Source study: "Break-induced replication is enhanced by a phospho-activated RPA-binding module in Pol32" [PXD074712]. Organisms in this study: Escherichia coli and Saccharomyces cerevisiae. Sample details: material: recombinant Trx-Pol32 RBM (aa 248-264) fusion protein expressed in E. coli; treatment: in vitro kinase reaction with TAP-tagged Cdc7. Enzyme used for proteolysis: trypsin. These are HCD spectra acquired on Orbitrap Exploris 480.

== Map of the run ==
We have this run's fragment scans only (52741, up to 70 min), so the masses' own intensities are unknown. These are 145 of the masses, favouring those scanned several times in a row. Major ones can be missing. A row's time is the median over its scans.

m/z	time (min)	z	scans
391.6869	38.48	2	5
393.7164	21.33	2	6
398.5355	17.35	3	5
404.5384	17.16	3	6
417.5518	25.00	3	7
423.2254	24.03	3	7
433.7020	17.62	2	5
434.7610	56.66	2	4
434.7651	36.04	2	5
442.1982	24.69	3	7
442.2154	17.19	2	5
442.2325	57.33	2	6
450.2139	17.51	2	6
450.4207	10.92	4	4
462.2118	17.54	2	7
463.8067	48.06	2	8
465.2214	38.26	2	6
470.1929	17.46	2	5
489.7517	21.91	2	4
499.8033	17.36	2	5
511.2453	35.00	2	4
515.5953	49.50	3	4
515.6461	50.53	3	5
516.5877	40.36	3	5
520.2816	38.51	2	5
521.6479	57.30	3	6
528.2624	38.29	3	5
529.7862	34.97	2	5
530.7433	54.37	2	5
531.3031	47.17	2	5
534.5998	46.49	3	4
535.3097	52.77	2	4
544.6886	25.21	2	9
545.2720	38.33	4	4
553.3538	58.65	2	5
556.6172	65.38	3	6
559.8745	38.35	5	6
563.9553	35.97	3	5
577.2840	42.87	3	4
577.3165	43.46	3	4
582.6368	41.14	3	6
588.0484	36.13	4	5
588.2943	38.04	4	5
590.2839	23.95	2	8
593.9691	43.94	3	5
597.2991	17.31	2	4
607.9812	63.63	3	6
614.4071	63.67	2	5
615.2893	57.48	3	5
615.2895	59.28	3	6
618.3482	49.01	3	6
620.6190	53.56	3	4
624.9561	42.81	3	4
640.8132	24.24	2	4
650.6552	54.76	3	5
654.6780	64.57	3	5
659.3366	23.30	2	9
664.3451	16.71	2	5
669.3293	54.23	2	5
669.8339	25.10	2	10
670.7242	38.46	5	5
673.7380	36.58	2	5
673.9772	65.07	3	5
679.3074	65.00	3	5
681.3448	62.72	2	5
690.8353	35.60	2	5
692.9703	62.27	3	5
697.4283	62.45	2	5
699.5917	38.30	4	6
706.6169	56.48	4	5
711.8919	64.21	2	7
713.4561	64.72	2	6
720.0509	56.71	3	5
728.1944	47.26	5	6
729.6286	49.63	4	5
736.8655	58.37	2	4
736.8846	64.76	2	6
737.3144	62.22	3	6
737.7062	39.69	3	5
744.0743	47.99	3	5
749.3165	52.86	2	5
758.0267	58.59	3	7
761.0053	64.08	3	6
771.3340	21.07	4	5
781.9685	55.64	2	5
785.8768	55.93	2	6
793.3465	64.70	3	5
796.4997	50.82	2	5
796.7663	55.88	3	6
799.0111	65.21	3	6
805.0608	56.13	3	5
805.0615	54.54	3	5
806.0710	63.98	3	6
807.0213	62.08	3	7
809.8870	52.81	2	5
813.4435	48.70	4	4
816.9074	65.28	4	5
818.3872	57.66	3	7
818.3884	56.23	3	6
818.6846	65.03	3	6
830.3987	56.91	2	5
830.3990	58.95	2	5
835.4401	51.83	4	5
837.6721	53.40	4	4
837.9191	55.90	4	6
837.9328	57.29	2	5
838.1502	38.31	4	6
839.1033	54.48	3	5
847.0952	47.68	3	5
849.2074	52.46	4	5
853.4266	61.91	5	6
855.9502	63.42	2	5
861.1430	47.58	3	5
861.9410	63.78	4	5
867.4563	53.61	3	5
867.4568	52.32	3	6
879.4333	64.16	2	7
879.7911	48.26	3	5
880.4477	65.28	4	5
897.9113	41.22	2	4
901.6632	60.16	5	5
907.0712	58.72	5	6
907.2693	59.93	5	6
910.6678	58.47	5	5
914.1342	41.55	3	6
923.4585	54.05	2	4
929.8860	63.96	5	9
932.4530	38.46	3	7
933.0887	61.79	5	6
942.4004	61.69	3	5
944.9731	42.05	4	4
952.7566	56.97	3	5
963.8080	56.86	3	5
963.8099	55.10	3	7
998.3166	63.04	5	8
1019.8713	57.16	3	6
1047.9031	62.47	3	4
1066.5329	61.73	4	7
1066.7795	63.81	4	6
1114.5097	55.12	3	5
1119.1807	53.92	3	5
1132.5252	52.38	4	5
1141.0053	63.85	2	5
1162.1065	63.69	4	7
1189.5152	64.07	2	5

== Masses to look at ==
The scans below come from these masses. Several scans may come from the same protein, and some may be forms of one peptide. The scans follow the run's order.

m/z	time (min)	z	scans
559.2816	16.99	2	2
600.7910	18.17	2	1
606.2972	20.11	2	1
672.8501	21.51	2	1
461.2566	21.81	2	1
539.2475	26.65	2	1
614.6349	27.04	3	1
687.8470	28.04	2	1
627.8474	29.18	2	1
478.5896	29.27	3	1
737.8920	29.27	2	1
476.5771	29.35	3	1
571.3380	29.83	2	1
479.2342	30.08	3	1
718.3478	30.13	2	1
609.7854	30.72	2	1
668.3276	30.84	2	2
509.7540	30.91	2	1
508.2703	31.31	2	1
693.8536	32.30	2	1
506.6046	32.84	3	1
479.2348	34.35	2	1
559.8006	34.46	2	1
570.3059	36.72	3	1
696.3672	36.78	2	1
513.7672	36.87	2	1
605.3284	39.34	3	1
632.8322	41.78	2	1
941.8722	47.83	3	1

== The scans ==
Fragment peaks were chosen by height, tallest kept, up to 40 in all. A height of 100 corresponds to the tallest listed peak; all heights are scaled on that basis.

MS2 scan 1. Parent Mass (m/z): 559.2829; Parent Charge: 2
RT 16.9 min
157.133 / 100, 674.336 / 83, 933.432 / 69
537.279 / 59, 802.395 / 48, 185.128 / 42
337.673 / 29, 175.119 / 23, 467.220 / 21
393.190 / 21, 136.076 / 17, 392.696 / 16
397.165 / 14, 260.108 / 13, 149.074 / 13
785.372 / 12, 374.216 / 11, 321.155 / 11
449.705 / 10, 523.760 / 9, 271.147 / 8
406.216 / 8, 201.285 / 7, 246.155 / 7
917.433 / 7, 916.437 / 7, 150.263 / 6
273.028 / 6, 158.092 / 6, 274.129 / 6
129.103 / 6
Matched peaks: 136.076 imm(Y), 157.133 a2, 158.092 y1-NH3, 175.119 y1, 185.128 b2, 246.155 y2, 260.108 internal MQ, 337.673 y5++, 374.216 y3, 393.190 y6-NH3++, 397.165 internal MQH, 467.220 y7++, 523.760 y8++, 537.279 y4, 674.336 y5, 785.372 y6-NH3, 802.395 y6, 933.432 y7
Putative IDs:
- AIMQHYQAR 0.99

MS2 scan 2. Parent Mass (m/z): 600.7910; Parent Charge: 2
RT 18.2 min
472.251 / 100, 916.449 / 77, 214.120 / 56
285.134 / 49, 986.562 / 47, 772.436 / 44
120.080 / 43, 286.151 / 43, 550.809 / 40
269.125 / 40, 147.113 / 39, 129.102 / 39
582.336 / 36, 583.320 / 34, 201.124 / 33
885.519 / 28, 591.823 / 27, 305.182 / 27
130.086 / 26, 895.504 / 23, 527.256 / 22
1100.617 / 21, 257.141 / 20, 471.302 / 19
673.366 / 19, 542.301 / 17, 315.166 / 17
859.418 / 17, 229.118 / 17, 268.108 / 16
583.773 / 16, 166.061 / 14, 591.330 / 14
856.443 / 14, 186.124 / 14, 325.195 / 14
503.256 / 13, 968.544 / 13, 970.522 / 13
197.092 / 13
Matched peaks: 120.080 imm(F), 257.141 a2, 285.134 b2, 503.256 y4, 527.256 y9++, 859.418 y7, 916.449 y8
Putative IDs:
- FHGLQDQEAR 0.90

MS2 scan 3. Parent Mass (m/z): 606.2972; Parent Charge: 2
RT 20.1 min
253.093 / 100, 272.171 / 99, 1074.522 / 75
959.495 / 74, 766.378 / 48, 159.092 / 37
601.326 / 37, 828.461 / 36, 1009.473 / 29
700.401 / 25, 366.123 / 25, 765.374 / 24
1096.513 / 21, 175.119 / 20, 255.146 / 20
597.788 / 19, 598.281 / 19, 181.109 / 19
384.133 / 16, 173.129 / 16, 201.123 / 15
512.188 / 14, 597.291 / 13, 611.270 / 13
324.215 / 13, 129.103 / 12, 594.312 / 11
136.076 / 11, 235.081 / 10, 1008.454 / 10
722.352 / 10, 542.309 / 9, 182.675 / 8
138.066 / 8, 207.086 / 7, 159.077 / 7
Matched peaks: 173.129 internal VT-CO, 175.119 y1, 201.123 internal VT, 235.081 b2-H2O, 253.093 b2, 255.146 y2-NH3, 272.171 y2, 366.123 b3-H2O, 384.133 b3, 512.188 b4, 597.291 precursor-H2O++, 597.788 precursor-NH3++, 601.326 y5, 611.270 b5, 700.401 y6, 828.461 y7, 959.495 y8, 1074.522 y9
Putative IDs:
- HDMQVTVEPR 0.99

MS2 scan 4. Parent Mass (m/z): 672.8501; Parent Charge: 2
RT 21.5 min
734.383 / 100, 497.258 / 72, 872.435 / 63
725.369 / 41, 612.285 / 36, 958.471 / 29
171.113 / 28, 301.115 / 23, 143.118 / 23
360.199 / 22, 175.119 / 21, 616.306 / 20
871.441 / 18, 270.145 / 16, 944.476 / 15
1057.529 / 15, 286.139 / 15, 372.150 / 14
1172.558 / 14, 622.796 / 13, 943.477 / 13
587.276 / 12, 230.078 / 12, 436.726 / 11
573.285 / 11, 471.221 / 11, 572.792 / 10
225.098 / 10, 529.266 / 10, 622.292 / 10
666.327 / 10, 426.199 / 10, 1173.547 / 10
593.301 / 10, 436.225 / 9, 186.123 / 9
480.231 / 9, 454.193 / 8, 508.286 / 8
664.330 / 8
Matched peaks: 175.119 y1, 270.145 b3-H2O, 436.225 y7++, 471.221 y8-NH3++, 508.286 y4, 572.792 y10++, 593.301 b6-H2O, 616.306 y11++, 664.330 precursor-NH3++, 734.383 y6, 871.441 y7, 958.471 y8, 1057.529 y9
Putative IDs:
- LSSVSHPEYIGR 0.99

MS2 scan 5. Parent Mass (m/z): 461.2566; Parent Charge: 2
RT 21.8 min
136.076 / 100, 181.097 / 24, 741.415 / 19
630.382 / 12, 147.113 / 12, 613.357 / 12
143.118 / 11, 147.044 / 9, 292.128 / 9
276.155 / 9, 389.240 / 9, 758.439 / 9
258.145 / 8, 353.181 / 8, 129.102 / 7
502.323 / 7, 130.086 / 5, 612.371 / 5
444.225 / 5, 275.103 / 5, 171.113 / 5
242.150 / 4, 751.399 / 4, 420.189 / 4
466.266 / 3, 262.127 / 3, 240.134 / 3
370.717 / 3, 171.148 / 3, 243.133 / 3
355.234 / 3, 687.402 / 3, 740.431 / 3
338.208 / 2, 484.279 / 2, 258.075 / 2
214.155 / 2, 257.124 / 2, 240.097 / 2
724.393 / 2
Matched peaks: 129.102 y1-H2O, 130.086 y1-NH3, 136.076 imm(Y), 147.113 y1, 214.155 internal QL-CO, 242.150 internal QL, 243.133 internal LE, 257.124 internal QQ, 258.145 y2-H2O, 275.103 b2-NH3, 276.155 y2, 292.128 b2, 355.234 internal QLL, 370.717 y6-H2O++, 389.240 y3, 420.189 b3, 484.279 internal QLLE, 502.323 y4, 612.371 y5-H2O, 613.357 y5-NH3, 630.382 y5, 740.431 y6-H2O, 741.415 y6-NH3, 758.439 y6
Putative IDs:
- YQQLLEK 0.99

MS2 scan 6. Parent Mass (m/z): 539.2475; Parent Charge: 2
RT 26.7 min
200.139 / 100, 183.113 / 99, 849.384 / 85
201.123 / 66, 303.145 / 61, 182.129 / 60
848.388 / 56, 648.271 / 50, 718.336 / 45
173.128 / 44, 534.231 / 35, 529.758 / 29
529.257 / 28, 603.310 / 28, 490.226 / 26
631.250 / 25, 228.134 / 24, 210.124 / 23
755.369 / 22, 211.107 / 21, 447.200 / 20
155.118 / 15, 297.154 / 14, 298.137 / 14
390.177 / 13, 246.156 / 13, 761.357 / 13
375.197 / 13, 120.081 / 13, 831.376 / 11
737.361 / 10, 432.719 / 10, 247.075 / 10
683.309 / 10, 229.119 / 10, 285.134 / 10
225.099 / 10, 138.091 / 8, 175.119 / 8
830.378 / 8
Matched peaks: 175.119 y1, 201.123 a2, 211.107 b2-H2O, 229.119 b2, 246.156 y2, 375.197 y3, 490.226 y4, 603.310 y5, 718.336 y6, 849.384 y7
Putative IDs:
- EVMDIDEAR 0.99

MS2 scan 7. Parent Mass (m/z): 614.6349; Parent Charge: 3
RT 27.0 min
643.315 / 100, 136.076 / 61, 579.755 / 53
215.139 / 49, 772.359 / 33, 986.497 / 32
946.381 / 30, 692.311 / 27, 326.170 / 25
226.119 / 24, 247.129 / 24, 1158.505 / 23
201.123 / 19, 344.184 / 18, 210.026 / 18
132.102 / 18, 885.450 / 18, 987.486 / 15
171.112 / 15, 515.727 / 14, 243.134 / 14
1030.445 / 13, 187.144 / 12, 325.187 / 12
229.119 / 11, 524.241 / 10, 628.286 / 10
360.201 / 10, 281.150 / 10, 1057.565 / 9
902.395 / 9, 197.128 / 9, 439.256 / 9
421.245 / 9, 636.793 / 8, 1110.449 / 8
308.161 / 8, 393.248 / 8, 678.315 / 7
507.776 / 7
Matched peaks: 132.102 y1, 229.119 y2-H2O, 247.129 y2, 325.187 internal PQV, 515.727 b10++, 579.755 b11++, 628.286 b12++, 692.311 b13++, 902.395 b9, 1030.445 b10, 1158.505 b11
Putative IDs:
- AGNEHNHAAQQPQVLDI 0.90

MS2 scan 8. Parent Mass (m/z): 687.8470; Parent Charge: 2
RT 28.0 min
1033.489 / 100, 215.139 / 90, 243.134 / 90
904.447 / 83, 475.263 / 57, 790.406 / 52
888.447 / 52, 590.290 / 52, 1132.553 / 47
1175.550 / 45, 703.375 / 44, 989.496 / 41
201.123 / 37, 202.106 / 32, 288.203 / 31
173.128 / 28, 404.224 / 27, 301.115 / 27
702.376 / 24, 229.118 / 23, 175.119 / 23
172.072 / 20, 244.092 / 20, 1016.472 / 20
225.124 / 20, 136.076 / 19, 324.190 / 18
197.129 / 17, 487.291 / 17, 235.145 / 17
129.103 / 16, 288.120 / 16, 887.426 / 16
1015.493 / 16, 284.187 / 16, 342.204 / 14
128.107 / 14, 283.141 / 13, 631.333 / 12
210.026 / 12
Matched peaks: 175.119 y1, 215.139 a2, 225.124 b2-H2O, 229.118 internal VE, 243.134 b2, 244.092 internal EN, 324.190 b3-H2O, 342.204 b3, 404.224 y4, 475.263 y5, 590.290 y6, 703.375 y7, 790.406 y8, 887.426 y9-NH3, 904.447 y9, 1015.493 y10-H2O, 1016.472 y10-NH3, 1033.489 y10, 1132.553 y11
Putative IDs:
- ELVENSLDAGATR 0.99
Probable co-eluting peptide: VTGETGEAIDDLR/2 at m/z 688.34, with 201.123 b2, 288.203 y2, 702.376 y6, 888.447 y8, 989.496 y9, 1175.550 y11

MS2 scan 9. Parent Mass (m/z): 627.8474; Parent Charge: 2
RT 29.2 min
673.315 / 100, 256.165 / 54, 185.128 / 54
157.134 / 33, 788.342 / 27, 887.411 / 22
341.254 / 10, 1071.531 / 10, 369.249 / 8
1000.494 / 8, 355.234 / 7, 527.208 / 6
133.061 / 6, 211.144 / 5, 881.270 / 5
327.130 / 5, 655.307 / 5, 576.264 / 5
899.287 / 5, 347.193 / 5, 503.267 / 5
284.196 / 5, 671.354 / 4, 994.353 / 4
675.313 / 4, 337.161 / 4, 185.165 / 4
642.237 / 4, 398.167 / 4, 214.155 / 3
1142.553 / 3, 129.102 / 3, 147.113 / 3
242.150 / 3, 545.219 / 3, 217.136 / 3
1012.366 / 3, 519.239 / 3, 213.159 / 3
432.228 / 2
Matched peaks: 129.102 y1-H2O, 147.113 y1, 214.155 a2, 242.150 b2, 355.234 b3, 503.267 y4, 671.354 y6
Putative IDs:
- QLLQTPAPMQK 0.90

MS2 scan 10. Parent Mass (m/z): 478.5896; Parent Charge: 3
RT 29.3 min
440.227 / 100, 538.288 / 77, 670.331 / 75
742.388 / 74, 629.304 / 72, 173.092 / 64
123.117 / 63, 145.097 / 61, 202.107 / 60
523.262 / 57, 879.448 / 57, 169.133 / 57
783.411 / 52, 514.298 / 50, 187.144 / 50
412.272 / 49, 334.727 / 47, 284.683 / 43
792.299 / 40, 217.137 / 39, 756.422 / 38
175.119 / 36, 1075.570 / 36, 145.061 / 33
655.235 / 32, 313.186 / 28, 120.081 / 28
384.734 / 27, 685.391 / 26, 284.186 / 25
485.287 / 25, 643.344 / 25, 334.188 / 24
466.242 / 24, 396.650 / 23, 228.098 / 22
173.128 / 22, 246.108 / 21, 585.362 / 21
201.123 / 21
Matched peaks: 145.061 b2, 175.119 y1, 228.098 b3-H2O, 246.108 b3, 334.188 internal PVH, 440.227 y6++, 466.242 y3, 538.288 y8++, 629.304 y4, 742.388 y5, 879.448 y6, 1075.570 y8
Putative IDs:
- SGTIPVHLYYQR 0.99

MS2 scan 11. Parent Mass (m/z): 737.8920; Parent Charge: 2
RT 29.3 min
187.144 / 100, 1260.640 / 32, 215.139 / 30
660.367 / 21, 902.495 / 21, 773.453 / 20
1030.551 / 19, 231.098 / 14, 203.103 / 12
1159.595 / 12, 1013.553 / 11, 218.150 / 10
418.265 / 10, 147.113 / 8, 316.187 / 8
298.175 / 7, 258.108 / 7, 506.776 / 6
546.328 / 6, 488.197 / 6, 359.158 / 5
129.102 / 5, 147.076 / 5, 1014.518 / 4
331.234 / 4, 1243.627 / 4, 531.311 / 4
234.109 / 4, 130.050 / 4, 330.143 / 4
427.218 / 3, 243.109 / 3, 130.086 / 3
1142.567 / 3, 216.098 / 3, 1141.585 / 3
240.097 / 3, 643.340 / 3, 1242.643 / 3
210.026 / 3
Matched peaks: 129.102 y1-H2O, 130.086 y1-NH3, 147.113 y1, 187.144 a2, 203.103 internal TE-CO, 215.139 b2, 216.098 internal QS, 218.150 y2, 231.098 internal TE, 240.097 internal EQ-H2O, 243.109 internal NQ, 258.108 internal EQ, 298.175 b3-H2O, 316.187 b3, 330.143 internal NQS, 331.234 y3, 359.158 internal TEQ, 418.265 y4, 427.218 b4-H2O, 488.197 internal TEQE, 506.776 y9-H2O++, 546.328 y5, 643.340 y6-NH3, 660.367 y6, 773.453 y7, 902.495 y8, 1030.551 y9, 1141.585 y10-H2O, 1142.567 y10-NH3, 1159.595 y10, 1242.643 y11-H2O, 1243.627 y11-NH3, 1260.640 y11
Putative IDs:
- TITEQEINQSLAK 0.99

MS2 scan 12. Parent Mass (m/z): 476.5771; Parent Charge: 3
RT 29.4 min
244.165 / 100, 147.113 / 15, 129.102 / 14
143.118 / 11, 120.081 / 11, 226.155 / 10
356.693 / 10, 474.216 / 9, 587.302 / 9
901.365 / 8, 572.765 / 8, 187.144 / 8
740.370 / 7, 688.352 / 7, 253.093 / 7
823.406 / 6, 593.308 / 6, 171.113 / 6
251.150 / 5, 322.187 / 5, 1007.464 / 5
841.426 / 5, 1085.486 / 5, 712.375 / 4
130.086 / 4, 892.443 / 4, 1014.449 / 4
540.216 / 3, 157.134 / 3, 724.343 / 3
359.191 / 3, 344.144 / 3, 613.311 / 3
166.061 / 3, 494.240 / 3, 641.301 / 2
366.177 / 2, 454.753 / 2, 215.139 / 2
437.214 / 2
Matched peaks: 120.081 imm(F), 129.102 y1-H2O, 130.086 y1-NH3, 143.118 a2, 147.113 y1, 171.113 b2, 187.144 internal TL-CO, 215.139 internal TL, 226.155 y2-H2O, 244.165 y2, 251.150 internal IH, 253.093 internal HD, 322.187 internal AIH, 344.144 internal LDD, 359.191 y3, 366.177 internal IHD, 437.214 internal AIHD, 474.216 y4, 572.765 y10++, 587.302 y5, 593.308 b6, 641.301 b12++, 688.352 y6, 712.375 a7, 740.370 b7, 823.406 b8-H2O, 841.426 b8, 892.443 y8, 1007.464 y9
Putative IDs:
- VAIHDGFTLDDPK 0.99

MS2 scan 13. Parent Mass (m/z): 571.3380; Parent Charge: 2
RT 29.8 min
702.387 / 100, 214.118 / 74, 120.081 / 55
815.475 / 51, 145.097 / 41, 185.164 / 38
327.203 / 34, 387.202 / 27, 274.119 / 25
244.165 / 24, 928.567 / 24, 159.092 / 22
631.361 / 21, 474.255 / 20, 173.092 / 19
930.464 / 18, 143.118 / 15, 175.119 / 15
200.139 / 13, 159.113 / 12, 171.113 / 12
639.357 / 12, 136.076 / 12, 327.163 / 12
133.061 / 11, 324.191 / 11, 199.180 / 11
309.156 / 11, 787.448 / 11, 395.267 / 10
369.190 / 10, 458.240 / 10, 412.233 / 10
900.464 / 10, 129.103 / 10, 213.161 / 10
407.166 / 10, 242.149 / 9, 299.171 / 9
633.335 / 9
Matched peaks: 175.119 y1, 214.118 b2, 327.203 b3, 631.361 y5, 702.387 y6, 815.475 y7, 928.567 y8
Putative IDs:
- VNLIASQIQR 0.99

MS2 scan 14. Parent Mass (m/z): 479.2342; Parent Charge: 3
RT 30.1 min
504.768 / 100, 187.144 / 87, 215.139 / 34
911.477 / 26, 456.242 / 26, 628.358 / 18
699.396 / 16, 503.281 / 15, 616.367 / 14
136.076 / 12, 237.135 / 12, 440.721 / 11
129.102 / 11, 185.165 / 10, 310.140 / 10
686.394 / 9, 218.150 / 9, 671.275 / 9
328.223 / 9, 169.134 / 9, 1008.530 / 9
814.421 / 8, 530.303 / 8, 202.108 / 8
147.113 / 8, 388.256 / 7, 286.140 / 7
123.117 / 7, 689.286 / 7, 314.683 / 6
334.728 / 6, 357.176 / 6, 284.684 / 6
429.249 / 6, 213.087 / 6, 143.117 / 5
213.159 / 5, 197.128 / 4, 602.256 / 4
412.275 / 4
Matched peaks: 129.102 y1-H2O, 136.076 imm(Y), 147.113 y1, 218.150 y2, 237.135 b2, 388.256 y4, 503.281 y5, 602.256 b5, 616.367 y6, 671.275 b6-H2O, 689.286 b6
Putative IDs:
- VHSDYSMIDGLAK 0.99
Probable co-eluting peptide: TLIVPPDAPMRPK/3 at m/z 478.94, with 215.139 b2, 328.223 b3, 628.358 y5, 699.396 y6, 814.421 y7, 911.477 y8, 1008.530 y9

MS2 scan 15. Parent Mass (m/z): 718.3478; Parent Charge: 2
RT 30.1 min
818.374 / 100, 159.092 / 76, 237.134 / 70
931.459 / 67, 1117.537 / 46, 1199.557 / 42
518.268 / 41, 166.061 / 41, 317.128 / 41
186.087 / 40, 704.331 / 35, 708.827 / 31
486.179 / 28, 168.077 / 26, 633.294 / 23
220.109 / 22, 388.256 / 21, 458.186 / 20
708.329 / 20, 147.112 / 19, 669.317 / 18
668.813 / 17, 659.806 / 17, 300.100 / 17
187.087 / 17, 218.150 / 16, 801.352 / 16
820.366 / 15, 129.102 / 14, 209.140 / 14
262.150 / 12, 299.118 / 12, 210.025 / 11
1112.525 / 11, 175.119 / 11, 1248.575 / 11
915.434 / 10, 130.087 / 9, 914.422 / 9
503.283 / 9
The same neutral mass as scan 14, in a different charge state and at about the same time. Shared peaks include scan 14's b2, y1, y2, y4 and y5.
Matched peaks: 129.102 y1-H2O, 130.087 y1-NH3, 147.112 y1, 209.140 a2, 218.150 y2, 237.134 b2, 388.256 y4, 503.283 y5, 659.806 y12-H2O++, 668.813 y12++, 669.317 y12++ iso1, 1112.525 y10, 1199.557 y11
Putative IDs:
- VHSDYSMIDGLAK 0.99
Probable co-eluting peptide: QGMWLNADQQSR/2 at m/z 717.33, with 175.119 y1, 186.087 b2, 262.150 y2, 317.128 b3, 518.268 y4, 633.294 y5, 704.331 y6, 818.374 y7, 931.459 y8, 1117.537 y9, 1248.575 y10

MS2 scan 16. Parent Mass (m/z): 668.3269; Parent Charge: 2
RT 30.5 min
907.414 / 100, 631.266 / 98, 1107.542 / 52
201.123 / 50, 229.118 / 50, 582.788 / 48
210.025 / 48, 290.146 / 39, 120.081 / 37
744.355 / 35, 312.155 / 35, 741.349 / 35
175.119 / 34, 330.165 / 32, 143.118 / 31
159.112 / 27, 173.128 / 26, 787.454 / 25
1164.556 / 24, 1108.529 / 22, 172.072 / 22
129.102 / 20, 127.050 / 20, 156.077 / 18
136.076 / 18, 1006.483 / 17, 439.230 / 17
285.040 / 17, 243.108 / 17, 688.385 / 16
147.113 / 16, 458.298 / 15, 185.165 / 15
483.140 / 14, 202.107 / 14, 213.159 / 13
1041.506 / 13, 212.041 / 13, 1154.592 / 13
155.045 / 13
Matched peaks: 136.076 imm(Y), 175.119 y1, 201.123 a2, 229.118 b2, 290.146 y2, 312.155 b3-H2O, 330.165 b3, 631.266 y5, 744.355 y6, 907.414 y7, 1006.483 y8
Putative IDs:
- VETVYIPEDDR 0.99

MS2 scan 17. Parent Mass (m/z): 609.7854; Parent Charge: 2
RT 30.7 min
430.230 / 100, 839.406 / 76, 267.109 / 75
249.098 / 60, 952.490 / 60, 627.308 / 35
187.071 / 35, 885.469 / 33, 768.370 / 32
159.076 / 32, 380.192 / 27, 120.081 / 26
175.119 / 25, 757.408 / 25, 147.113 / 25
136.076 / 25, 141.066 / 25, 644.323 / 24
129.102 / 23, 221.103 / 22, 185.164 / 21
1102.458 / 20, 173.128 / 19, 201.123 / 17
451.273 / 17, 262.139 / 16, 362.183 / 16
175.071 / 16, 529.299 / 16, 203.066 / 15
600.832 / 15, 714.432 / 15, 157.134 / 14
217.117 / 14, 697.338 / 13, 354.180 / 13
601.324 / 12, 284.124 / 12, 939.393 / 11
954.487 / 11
Matched peaks: 129.102 y1-H2O, 147.113 y1, 175.071 a2, 203.066 b2, 262.139 y2, 284.124 internal PAD, 430.230 y4, 529.299 y5, 644.323 y6, 757.408 y7, 885.469 y9
Putative IDs:
- DSMGAIDVPADK 0.99

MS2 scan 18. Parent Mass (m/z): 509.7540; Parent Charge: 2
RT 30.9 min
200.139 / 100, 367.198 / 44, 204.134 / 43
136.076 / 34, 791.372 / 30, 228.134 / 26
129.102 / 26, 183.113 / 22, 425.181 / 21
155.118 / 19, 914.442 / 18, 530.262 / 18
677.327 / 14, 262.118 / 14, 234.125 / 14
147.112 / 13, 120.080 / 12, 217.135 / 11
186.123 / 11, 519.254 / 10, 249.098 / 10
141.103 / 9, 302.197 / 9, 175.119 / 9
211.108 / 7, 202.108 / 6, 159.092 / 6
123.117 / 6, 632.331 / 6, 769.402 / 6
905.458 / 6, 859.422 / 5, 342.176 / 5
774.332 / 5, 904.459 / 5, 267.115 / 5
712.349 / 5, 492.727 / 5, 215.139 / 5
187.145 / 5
Matched peaks: 120.080 imm(F), 129.102 y1-H2O, 136.076 imm(Y), 147.112 y1, 186.123 y2-H2O, 200.139 a2, 204.134 y2, 211.108 b2-NH3, 228.134 b2, 234.125 internal NF-CO, 262.118 internal NF, 342.176 b3, 367.198 y3, 425.181 internal NFY, 530.262 y4, 677.327 y5, 791.372 y6, 904.459 y7, 905.458 y7 iso1
Putative IDs:
- NLNFYYGK 0.99

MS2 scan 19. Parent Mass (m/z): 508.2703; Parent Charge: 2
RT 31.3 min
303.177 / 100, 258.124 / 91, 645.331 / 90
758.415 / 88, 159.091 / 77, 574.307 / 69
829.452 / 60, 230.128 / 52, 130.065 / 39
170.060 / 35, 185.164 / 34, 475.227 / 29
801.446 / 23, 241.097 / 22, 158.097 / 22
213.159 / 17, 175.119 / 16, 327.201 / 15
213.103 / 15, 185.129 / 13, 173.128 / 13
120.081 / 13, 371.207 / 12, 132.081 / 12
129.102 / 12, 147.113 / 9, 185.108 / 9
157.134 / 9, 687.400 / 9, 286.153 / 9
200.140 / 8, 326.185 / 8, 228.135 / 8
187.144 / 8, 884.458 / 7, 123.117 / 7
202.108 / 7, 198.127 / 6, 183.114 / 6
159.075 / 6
Matched peaks: 157.134 internal AI-CO, 159.091 imm(W), 175.119 y1, 185.129 internal AI, 228.135 internal AVG, 230.128 a2, 258.124 b2, 286.153 y2-NH3, 303.177 y2, 371.207 b3, 475.227 y4, 645.331 y6, 758.415 y7, 829.452 y8
Putative IDs:
- WAIAVGDQR 0.99

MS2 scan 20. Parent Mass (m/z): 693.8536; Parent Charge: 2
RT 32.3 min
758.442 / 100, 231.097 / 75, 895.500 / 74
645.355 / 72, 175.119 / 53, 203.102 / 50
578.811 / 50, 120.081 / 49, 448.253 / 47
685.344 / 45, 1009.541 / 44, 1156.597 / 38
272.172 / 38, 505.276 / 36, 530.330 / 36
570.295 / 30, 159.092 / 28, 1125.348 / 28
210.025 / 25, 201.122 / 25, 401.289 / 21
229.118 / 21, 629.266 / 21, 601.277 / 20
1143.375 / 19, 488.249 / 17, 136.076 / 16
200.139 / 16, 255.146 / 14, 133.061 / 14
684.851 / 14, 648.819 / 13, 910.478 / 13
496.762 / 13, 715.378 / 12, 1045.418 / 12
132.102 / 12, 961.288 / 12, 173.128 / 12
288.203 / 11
Matched peaks: 120.081 imm(F), 175.119 y1, 201.122 internal ID-CO, 203.102 a2, 229.118 internal ID, 231.097 b2, 288.203 y2, 401.289 y3, 448.253 y7++, 496.762 y8-NH3++, 505.276 y8++, 530.330 y4, 570.295 y9-NH3++, 578.811 y9++, 601.277 a5, 629.266 b5, 645.355 y5, 684.851 precursor-H2O++, 685.344 precursor-NH3++, 758.442 y6, 895.500 y7, 1009.541 y8, 1156.597 y9
Putative IDs:
- TEFNHIDEIIR 0.99

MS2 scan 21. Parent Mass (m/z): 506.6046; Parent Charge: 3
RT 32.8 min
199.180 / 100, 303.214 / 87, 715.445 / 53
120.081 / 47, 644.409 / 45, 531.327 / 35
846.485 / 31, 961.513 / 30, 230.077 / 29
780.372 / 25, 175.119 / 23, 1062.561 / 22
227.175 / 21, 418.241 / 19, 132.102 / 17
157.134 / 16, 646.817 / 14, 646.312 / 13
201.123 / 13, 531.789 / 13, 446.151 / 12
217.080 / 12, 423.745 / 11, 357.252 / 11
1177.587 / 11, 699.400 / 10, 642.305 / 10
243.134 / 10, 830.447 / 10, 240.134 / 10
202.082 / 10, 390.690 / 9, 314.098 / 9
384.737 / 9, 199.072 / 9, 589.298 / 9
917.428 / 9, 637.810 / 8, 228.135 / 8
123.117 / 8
Matched peaks: 175.119 y1, 199.072 internal DT-H2O, 199.180 a2, 202.082 internal ND-CO, 217.080 internal DT, 227.175 b2, 228.135 internal LN, 230.077 internal ND, 303.214 y2, 418.241 y3, 423.745 y7++, 446.151 internal NDTD, 531.327 y4, 531.789 y9++, 589.298 y10++, 637.810 y11-NH3++, 644.409 y5, 646.312 y11++, 646.817 y11++ iso1, 715.445 y6, 846.485 y7, 961.513 y8, 1062.561 y9, 1177.587 y10
Putative IDs:
- LLNDTDMAIIDKR 0.99

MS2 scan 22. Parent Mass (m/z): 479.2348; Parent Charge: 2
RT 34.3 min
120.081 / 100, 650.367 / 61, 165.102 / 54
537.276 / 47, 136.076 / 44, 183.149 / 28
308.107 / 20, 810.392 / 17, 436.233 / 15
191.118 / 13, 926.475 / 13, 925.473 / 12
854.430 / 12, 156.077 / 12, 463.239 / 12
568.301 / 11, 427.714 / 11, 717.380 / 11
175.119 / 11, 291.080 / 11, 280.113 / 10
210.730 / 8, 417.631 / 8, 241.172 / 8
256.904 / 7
Matched peaks: 120.081 imm(F), 175.119 y1, 280.113 a2, 308.107 b2, 436.233 y4, 537.276 y5, 650.367 y6, 810.392 y7
Putative IDs:
- FC[Carbamidomethyl]LTGGFR 0.99

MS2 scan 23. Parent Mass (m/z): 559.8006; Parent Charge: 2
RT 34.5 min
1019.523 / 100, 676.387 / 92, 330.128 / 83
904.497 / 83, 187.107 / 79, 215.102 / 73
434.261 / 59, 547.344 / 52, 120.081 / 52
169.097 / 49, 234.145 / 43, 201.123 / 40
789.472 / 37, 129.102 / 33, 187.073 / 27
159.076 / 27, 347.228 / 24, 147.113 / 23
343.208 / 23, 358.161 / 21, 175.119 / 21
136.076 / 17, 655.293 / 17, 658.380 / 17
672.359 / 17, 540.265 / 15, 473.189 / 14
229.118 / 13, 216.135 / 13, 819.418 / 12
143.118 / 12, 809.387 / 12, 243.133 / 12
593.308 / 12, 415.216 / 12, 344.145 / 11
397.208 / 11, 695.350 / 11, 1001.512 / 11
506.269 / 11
Matched peaks: 129.102 y1-H2O, 147.113 y1, 187.107 a2, 201.123 internal LS, 215.102 b2, 216.135 y2-H2O, 229.118 internal DI, 234.145 y2, 243.133 internal IE, 330.128 b3, 344.145 internal DDI, 347.228 y3, 358.161 internal DIE, 434.261 y4, 473.189 internal DDIE, 547.344 y5, 658.380 y6-H2O, 676.387 y6, 789.472 y7, 904.497 y8, 1001.512 y9-H2O, 1019.523 y9
Putative IDs:
- VDDIELSLSK 0.99

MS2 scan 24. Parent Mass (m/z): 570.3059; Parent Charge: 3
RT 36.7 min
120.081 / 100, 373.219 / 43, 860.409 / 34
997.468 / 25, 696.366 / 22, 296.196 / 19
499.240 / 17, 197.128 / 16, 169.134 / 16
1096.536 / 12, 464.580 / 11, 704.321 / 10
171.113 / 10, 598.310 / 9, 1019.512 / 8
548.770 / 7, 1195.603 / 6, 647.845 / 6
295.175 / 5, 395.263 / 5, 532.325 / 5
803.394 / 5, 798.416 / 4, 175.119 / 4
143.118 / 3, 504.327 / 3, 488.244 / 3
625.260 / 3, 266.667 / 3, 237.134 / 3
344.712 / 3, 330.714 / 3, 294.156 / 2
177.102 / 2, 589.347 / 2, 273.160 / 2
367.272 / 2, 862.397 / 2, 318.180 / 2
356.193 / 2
Matched peaks: 120.081 imm(F), 143.118 a2, 169.134 internal PV-CO, 171.113 b2, 175.119 y1, 197.128 internal PV, 237.134 internal VH, 294.156 internal VHG, 296.196 internal PVV, 318.180 b3, 356.193 y3-NH3, 373.219 y3, 395.263 internal PVVV, 464.580 y13+++, 488.244 y4, 499.240 y9++, 532.325 internal PVVVH, 548.770 y10++, 589.347 internal PVVVHG, 598.310 y11++, 647.845 y12++, 696.366 y13++, 704.321 y6, 798.416 y15++, 803.394 y7, 860.409 y8, 997.468 y9, 1096.536 y10, 1195.603 y11
Putative IDs:
- LGFPVVVHGVSEDPTR 0.99

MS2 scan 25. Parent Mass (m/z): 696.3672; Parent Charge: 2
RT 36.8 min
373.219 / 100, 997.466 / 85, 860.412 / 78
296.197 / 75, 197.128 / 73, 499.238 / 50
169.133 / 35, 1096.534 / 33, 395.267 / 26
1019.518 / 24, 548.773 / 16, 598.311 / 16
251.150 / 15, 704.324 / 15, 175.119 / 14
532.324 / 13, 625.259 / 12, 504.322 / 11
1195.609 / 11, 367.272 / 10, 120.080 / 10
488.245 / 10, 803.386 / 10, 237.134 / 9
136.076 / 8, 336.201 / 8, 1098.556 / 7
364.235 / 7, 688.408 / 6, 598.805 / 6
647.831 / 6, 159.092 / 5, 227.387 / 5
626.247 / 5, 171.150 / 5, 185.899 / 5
Relative to scan 24, this peptide measures about 317.18 Da lighter. Shared peaks include that scan's y8, y9, y9++, y10, y10++, y11, y11++ and y12++.
Matched peaks: 169.133 a2, 175.119 y1, 197.128 b2, 237.134 internal VH, 296.197 b3, 336.201 internal VVH, 367.272 a4, 373.219 y3, 395.267 b4, 488.245 y4, 499.238 y9++, 532.324 b5, 548.773 y10++, 598.311 y11++, 647.831 y12++, 688.408 b7, 704.324 y6, 803.386 y7, 860.412 y8, 997.466 y9, 1019.518 b10, 1096.534 y10, 1098.556 b11-H2O, 1195.609 y11
Putative IDs:
- PVVVHGVSEDPTR 0.99

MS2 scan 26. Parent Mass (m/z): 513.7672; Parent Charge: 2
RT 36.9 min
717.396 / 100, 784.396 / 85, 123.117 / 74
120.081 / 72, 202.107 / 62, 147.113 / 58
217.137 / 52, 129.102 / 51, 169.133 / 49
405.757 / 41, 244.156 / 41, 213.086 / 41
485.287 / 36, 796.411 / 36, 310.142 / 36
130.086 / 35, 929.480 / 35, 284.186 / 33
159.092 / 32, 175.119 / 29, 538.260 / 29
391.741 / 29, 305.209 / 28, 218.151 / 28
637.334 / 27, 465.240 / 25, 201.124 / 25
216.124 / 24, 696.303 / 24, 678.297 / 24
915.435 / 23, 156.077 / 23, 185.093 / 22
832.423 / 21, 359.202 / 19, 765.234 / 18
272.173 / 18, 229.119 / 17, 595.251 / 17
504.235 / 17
Matched peaks: 129.102 y1-H2O, 130.086 y1-NH3, 147.113 y1, 201.124 y2-NH3, 218.151 y2, 310.142 b3, 359.202 y7++, 465.240 y9++, 595.251 b6, 678.297 b7-H2O, 696.303 b7, 717.396 y7, 832.423 y8, 929.480 y9
Putative IDs:
- PPDPGMTLAK 0.99

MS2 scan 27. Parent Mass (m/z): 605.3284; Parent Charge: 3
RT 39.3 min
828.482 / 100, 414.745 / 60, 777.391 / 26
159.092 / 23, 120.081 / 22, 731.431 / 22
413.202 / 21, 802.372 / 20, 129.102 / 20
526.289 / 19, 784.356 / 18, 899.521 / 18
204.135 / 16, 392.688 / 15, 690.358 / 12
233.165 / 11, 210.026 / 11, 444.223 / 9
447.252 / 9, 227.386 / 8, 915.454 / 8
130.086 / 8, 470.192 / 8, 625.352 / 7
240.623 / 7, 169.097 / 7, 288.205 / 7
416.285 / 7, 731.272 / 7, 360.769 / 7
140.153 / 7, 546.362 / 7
Matched peaks: 129.102 y1-H2O, 130.086 y1-NH3, 159.092 imm(W), 169.097 internal AP, 204.135 y2, 392.688 b7-H2O++, 413.202 internal PSLD, 414.745 y8++, 416.285 y4, 444.223 b3, 526.289 internal PSLDL, 625.352 internal PSLDLV, 731.431 y7, 784.356 b7-H2O, 802.372 b7, 828.482 y8, 899.521 y9, 915.454 b8
Putative IDs:
- WKEGEATLAPSLDLVGK 0.90

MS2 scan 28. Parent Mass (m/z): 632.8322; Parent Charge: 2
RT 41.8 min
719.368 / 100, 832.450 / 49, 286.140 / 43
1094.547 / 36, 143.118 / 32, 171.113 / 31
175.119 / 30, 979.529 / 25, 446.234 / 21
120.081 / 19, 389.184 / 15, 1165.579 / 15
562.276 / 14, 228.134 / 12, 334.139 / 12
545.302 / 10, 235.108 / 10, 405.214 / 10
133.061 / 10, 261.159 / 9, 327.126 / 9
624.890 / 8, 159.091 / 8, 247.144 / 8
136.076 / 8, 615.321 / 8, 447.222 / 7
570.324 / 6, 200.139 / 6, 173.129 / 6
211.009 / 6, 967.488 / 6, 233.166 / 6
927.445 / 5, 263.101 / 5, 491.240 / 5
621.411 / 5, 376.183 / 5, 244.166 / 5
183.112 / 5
Matched peaks: 120.081 imm(F), 143.118 a2, 171.113 b2, 175.119 y1, 233.166 internal FL-CO, 235.108 internal DF-CO, 261.159 internal FL, 263.101 internal DF, 286.140 b3, 334.139 internal ADF, 446.234 y4, 447.222 internal ADFL, 545.302 y5, 719.368 y7, 832.450 y8, 979.529 y9, 1094.547 y10, 1165.579 y11
Putative IDs:
- VADFLSSVGVDR 0.99

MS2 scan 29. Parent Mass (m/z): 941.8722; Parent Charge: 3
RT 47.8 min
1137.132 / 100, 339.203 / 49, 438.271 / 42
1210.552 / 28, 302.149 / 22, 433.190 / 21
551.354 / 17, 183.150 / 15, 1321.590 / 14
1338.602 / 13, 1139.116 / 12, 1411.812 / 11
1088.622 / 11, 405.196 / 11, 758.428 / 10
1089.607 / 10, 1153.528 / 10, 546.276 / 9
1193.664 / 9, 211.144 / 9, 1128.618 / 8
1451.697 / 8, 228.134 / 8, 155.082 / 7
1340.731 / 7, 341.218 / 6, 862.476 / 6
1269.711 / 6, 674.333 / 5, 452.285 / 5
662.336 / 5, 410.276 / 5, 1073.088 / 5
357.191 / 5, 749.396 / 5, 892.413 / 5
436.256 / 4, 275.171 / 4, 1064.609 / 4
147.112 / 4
Matched peaks: 147.112 y1, 183.150 a2, 211.144 b2, 228.134 internal QV, 339.203 b3, 341.218 internal IQV, 410.276 a4, 436.256 internal LPPQ, 438.271 b4, 551.354 b5, 1128.618 y22-NH3++, 1137.132 y22++, 1193.664 y23++, 1269.711 y12
Putative IDs:
- PIQVLPPQLANQIAAGEVVERPASVVK 0.90

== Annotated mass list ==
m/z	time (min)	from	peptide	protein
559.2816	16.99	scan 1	AIMQHYQAR	alaA
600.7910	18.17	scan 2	FHGLQDQEAR	lysS
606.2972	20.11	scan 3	HDMQVTVEPR	rstA
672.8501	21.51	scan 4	LSSVSHPEYIGR	ybiB
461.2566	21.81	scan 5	YQQLLEK	dnaE
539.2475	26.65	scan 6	EVMDIDEAR	dnaE
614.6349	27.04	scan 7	AGNEHNHAAQQPQVLDI	rplM
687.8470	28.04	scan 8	ELVENSLDAGATR	mutL
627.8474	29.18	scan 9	QLLQTPAPMQK	mutL
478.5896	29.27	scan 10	SGTIPVHLYYQR	dnaE
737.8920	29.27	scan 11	TITEQEINQSLAK	yceB
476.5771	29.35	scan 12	VAIHDGFTLDDPK	dnaE
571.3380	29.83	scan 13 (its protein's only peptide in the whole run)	VNLIASQIQR	pgpC (rests on one peptide)
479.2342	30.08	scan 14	VHSDYSMIDGLAK	dnaE
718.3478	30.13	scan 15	VHSDYSMIDGLAK	dnaE
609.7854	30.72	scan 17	DSMGAIDVPADK	fumC
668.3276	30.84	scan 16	VETVYIPEDDR	rlmN
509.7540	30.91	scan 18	NLNFYYGK	pstB
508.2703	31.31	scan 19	WAIAVGDQR	rlmN
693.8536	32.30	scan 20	TEFNHIDEIIR	mutL
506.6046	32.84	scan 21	LLNDTDMAIIDKR	prs
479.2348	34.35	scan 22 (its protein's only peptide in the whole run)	FC[Carbamidomethyl]LTGGFR	tsuA (rests on one peptide)
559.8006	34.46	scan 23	VDDIELSLSK	alaA
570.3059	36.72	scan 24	LGFPVVVHGVSEDPTR	ybiB
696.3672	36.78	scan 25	PVVVHGVSEDPTR	ybiB
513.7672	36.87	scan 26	PPDPGMTLAK	dnaE
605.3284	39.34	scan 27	WKEGEATLAPSLDLVGK	ahpC
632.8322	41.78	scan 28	VADFLSSVGVDR	prs
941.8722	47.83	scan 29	PIQVLPPQLANQIAAGEVVERPASVVK	mutL

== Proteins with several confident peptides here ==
- Scans 1 and 23: 2 peptides of Glutamate-pyruvate aminotransferase AlaA (alaA, P0A959). These scans cover residues 80-88 and 385-394 of its 405 residues.
- Scans 4, 24 and 25: 3 peptides of Uncharacterized protein YbiB (ybiB, P30177). These scans cover residues 108-123 and 199-210 of its 320 residues.
- Scans 5, 6, 10, 12, 14, 15 and 26: 6 peptides of DNA polymerase III subunit alpha (dnaE, P10443). These scans cover residues 11-23, 217-229, 464-473, 1038-1044, 1069-1077 and 1110-1121 of its 1160 residues.
- Scans 8, 9, 20 and 29: 4 peptides of DNA mismatch repair protein MutL (mutL, P23367). These scans cover residues 2-41, 166-176 and 407-417 of its 615 residues.
- Scans 16 and 19: 2 peptides of Dual-specificity RNA methyltransferase RlmN (rlmN, Q8XAA4). These scans cover residues 95-114 of its 384 residues.
- Scans 21 and 28: 2 peptides of Ribose-phosphate pyrophosphokinase (prs, P0A719). These scans cover residues 113-124 and 183-195 of its 315 residues.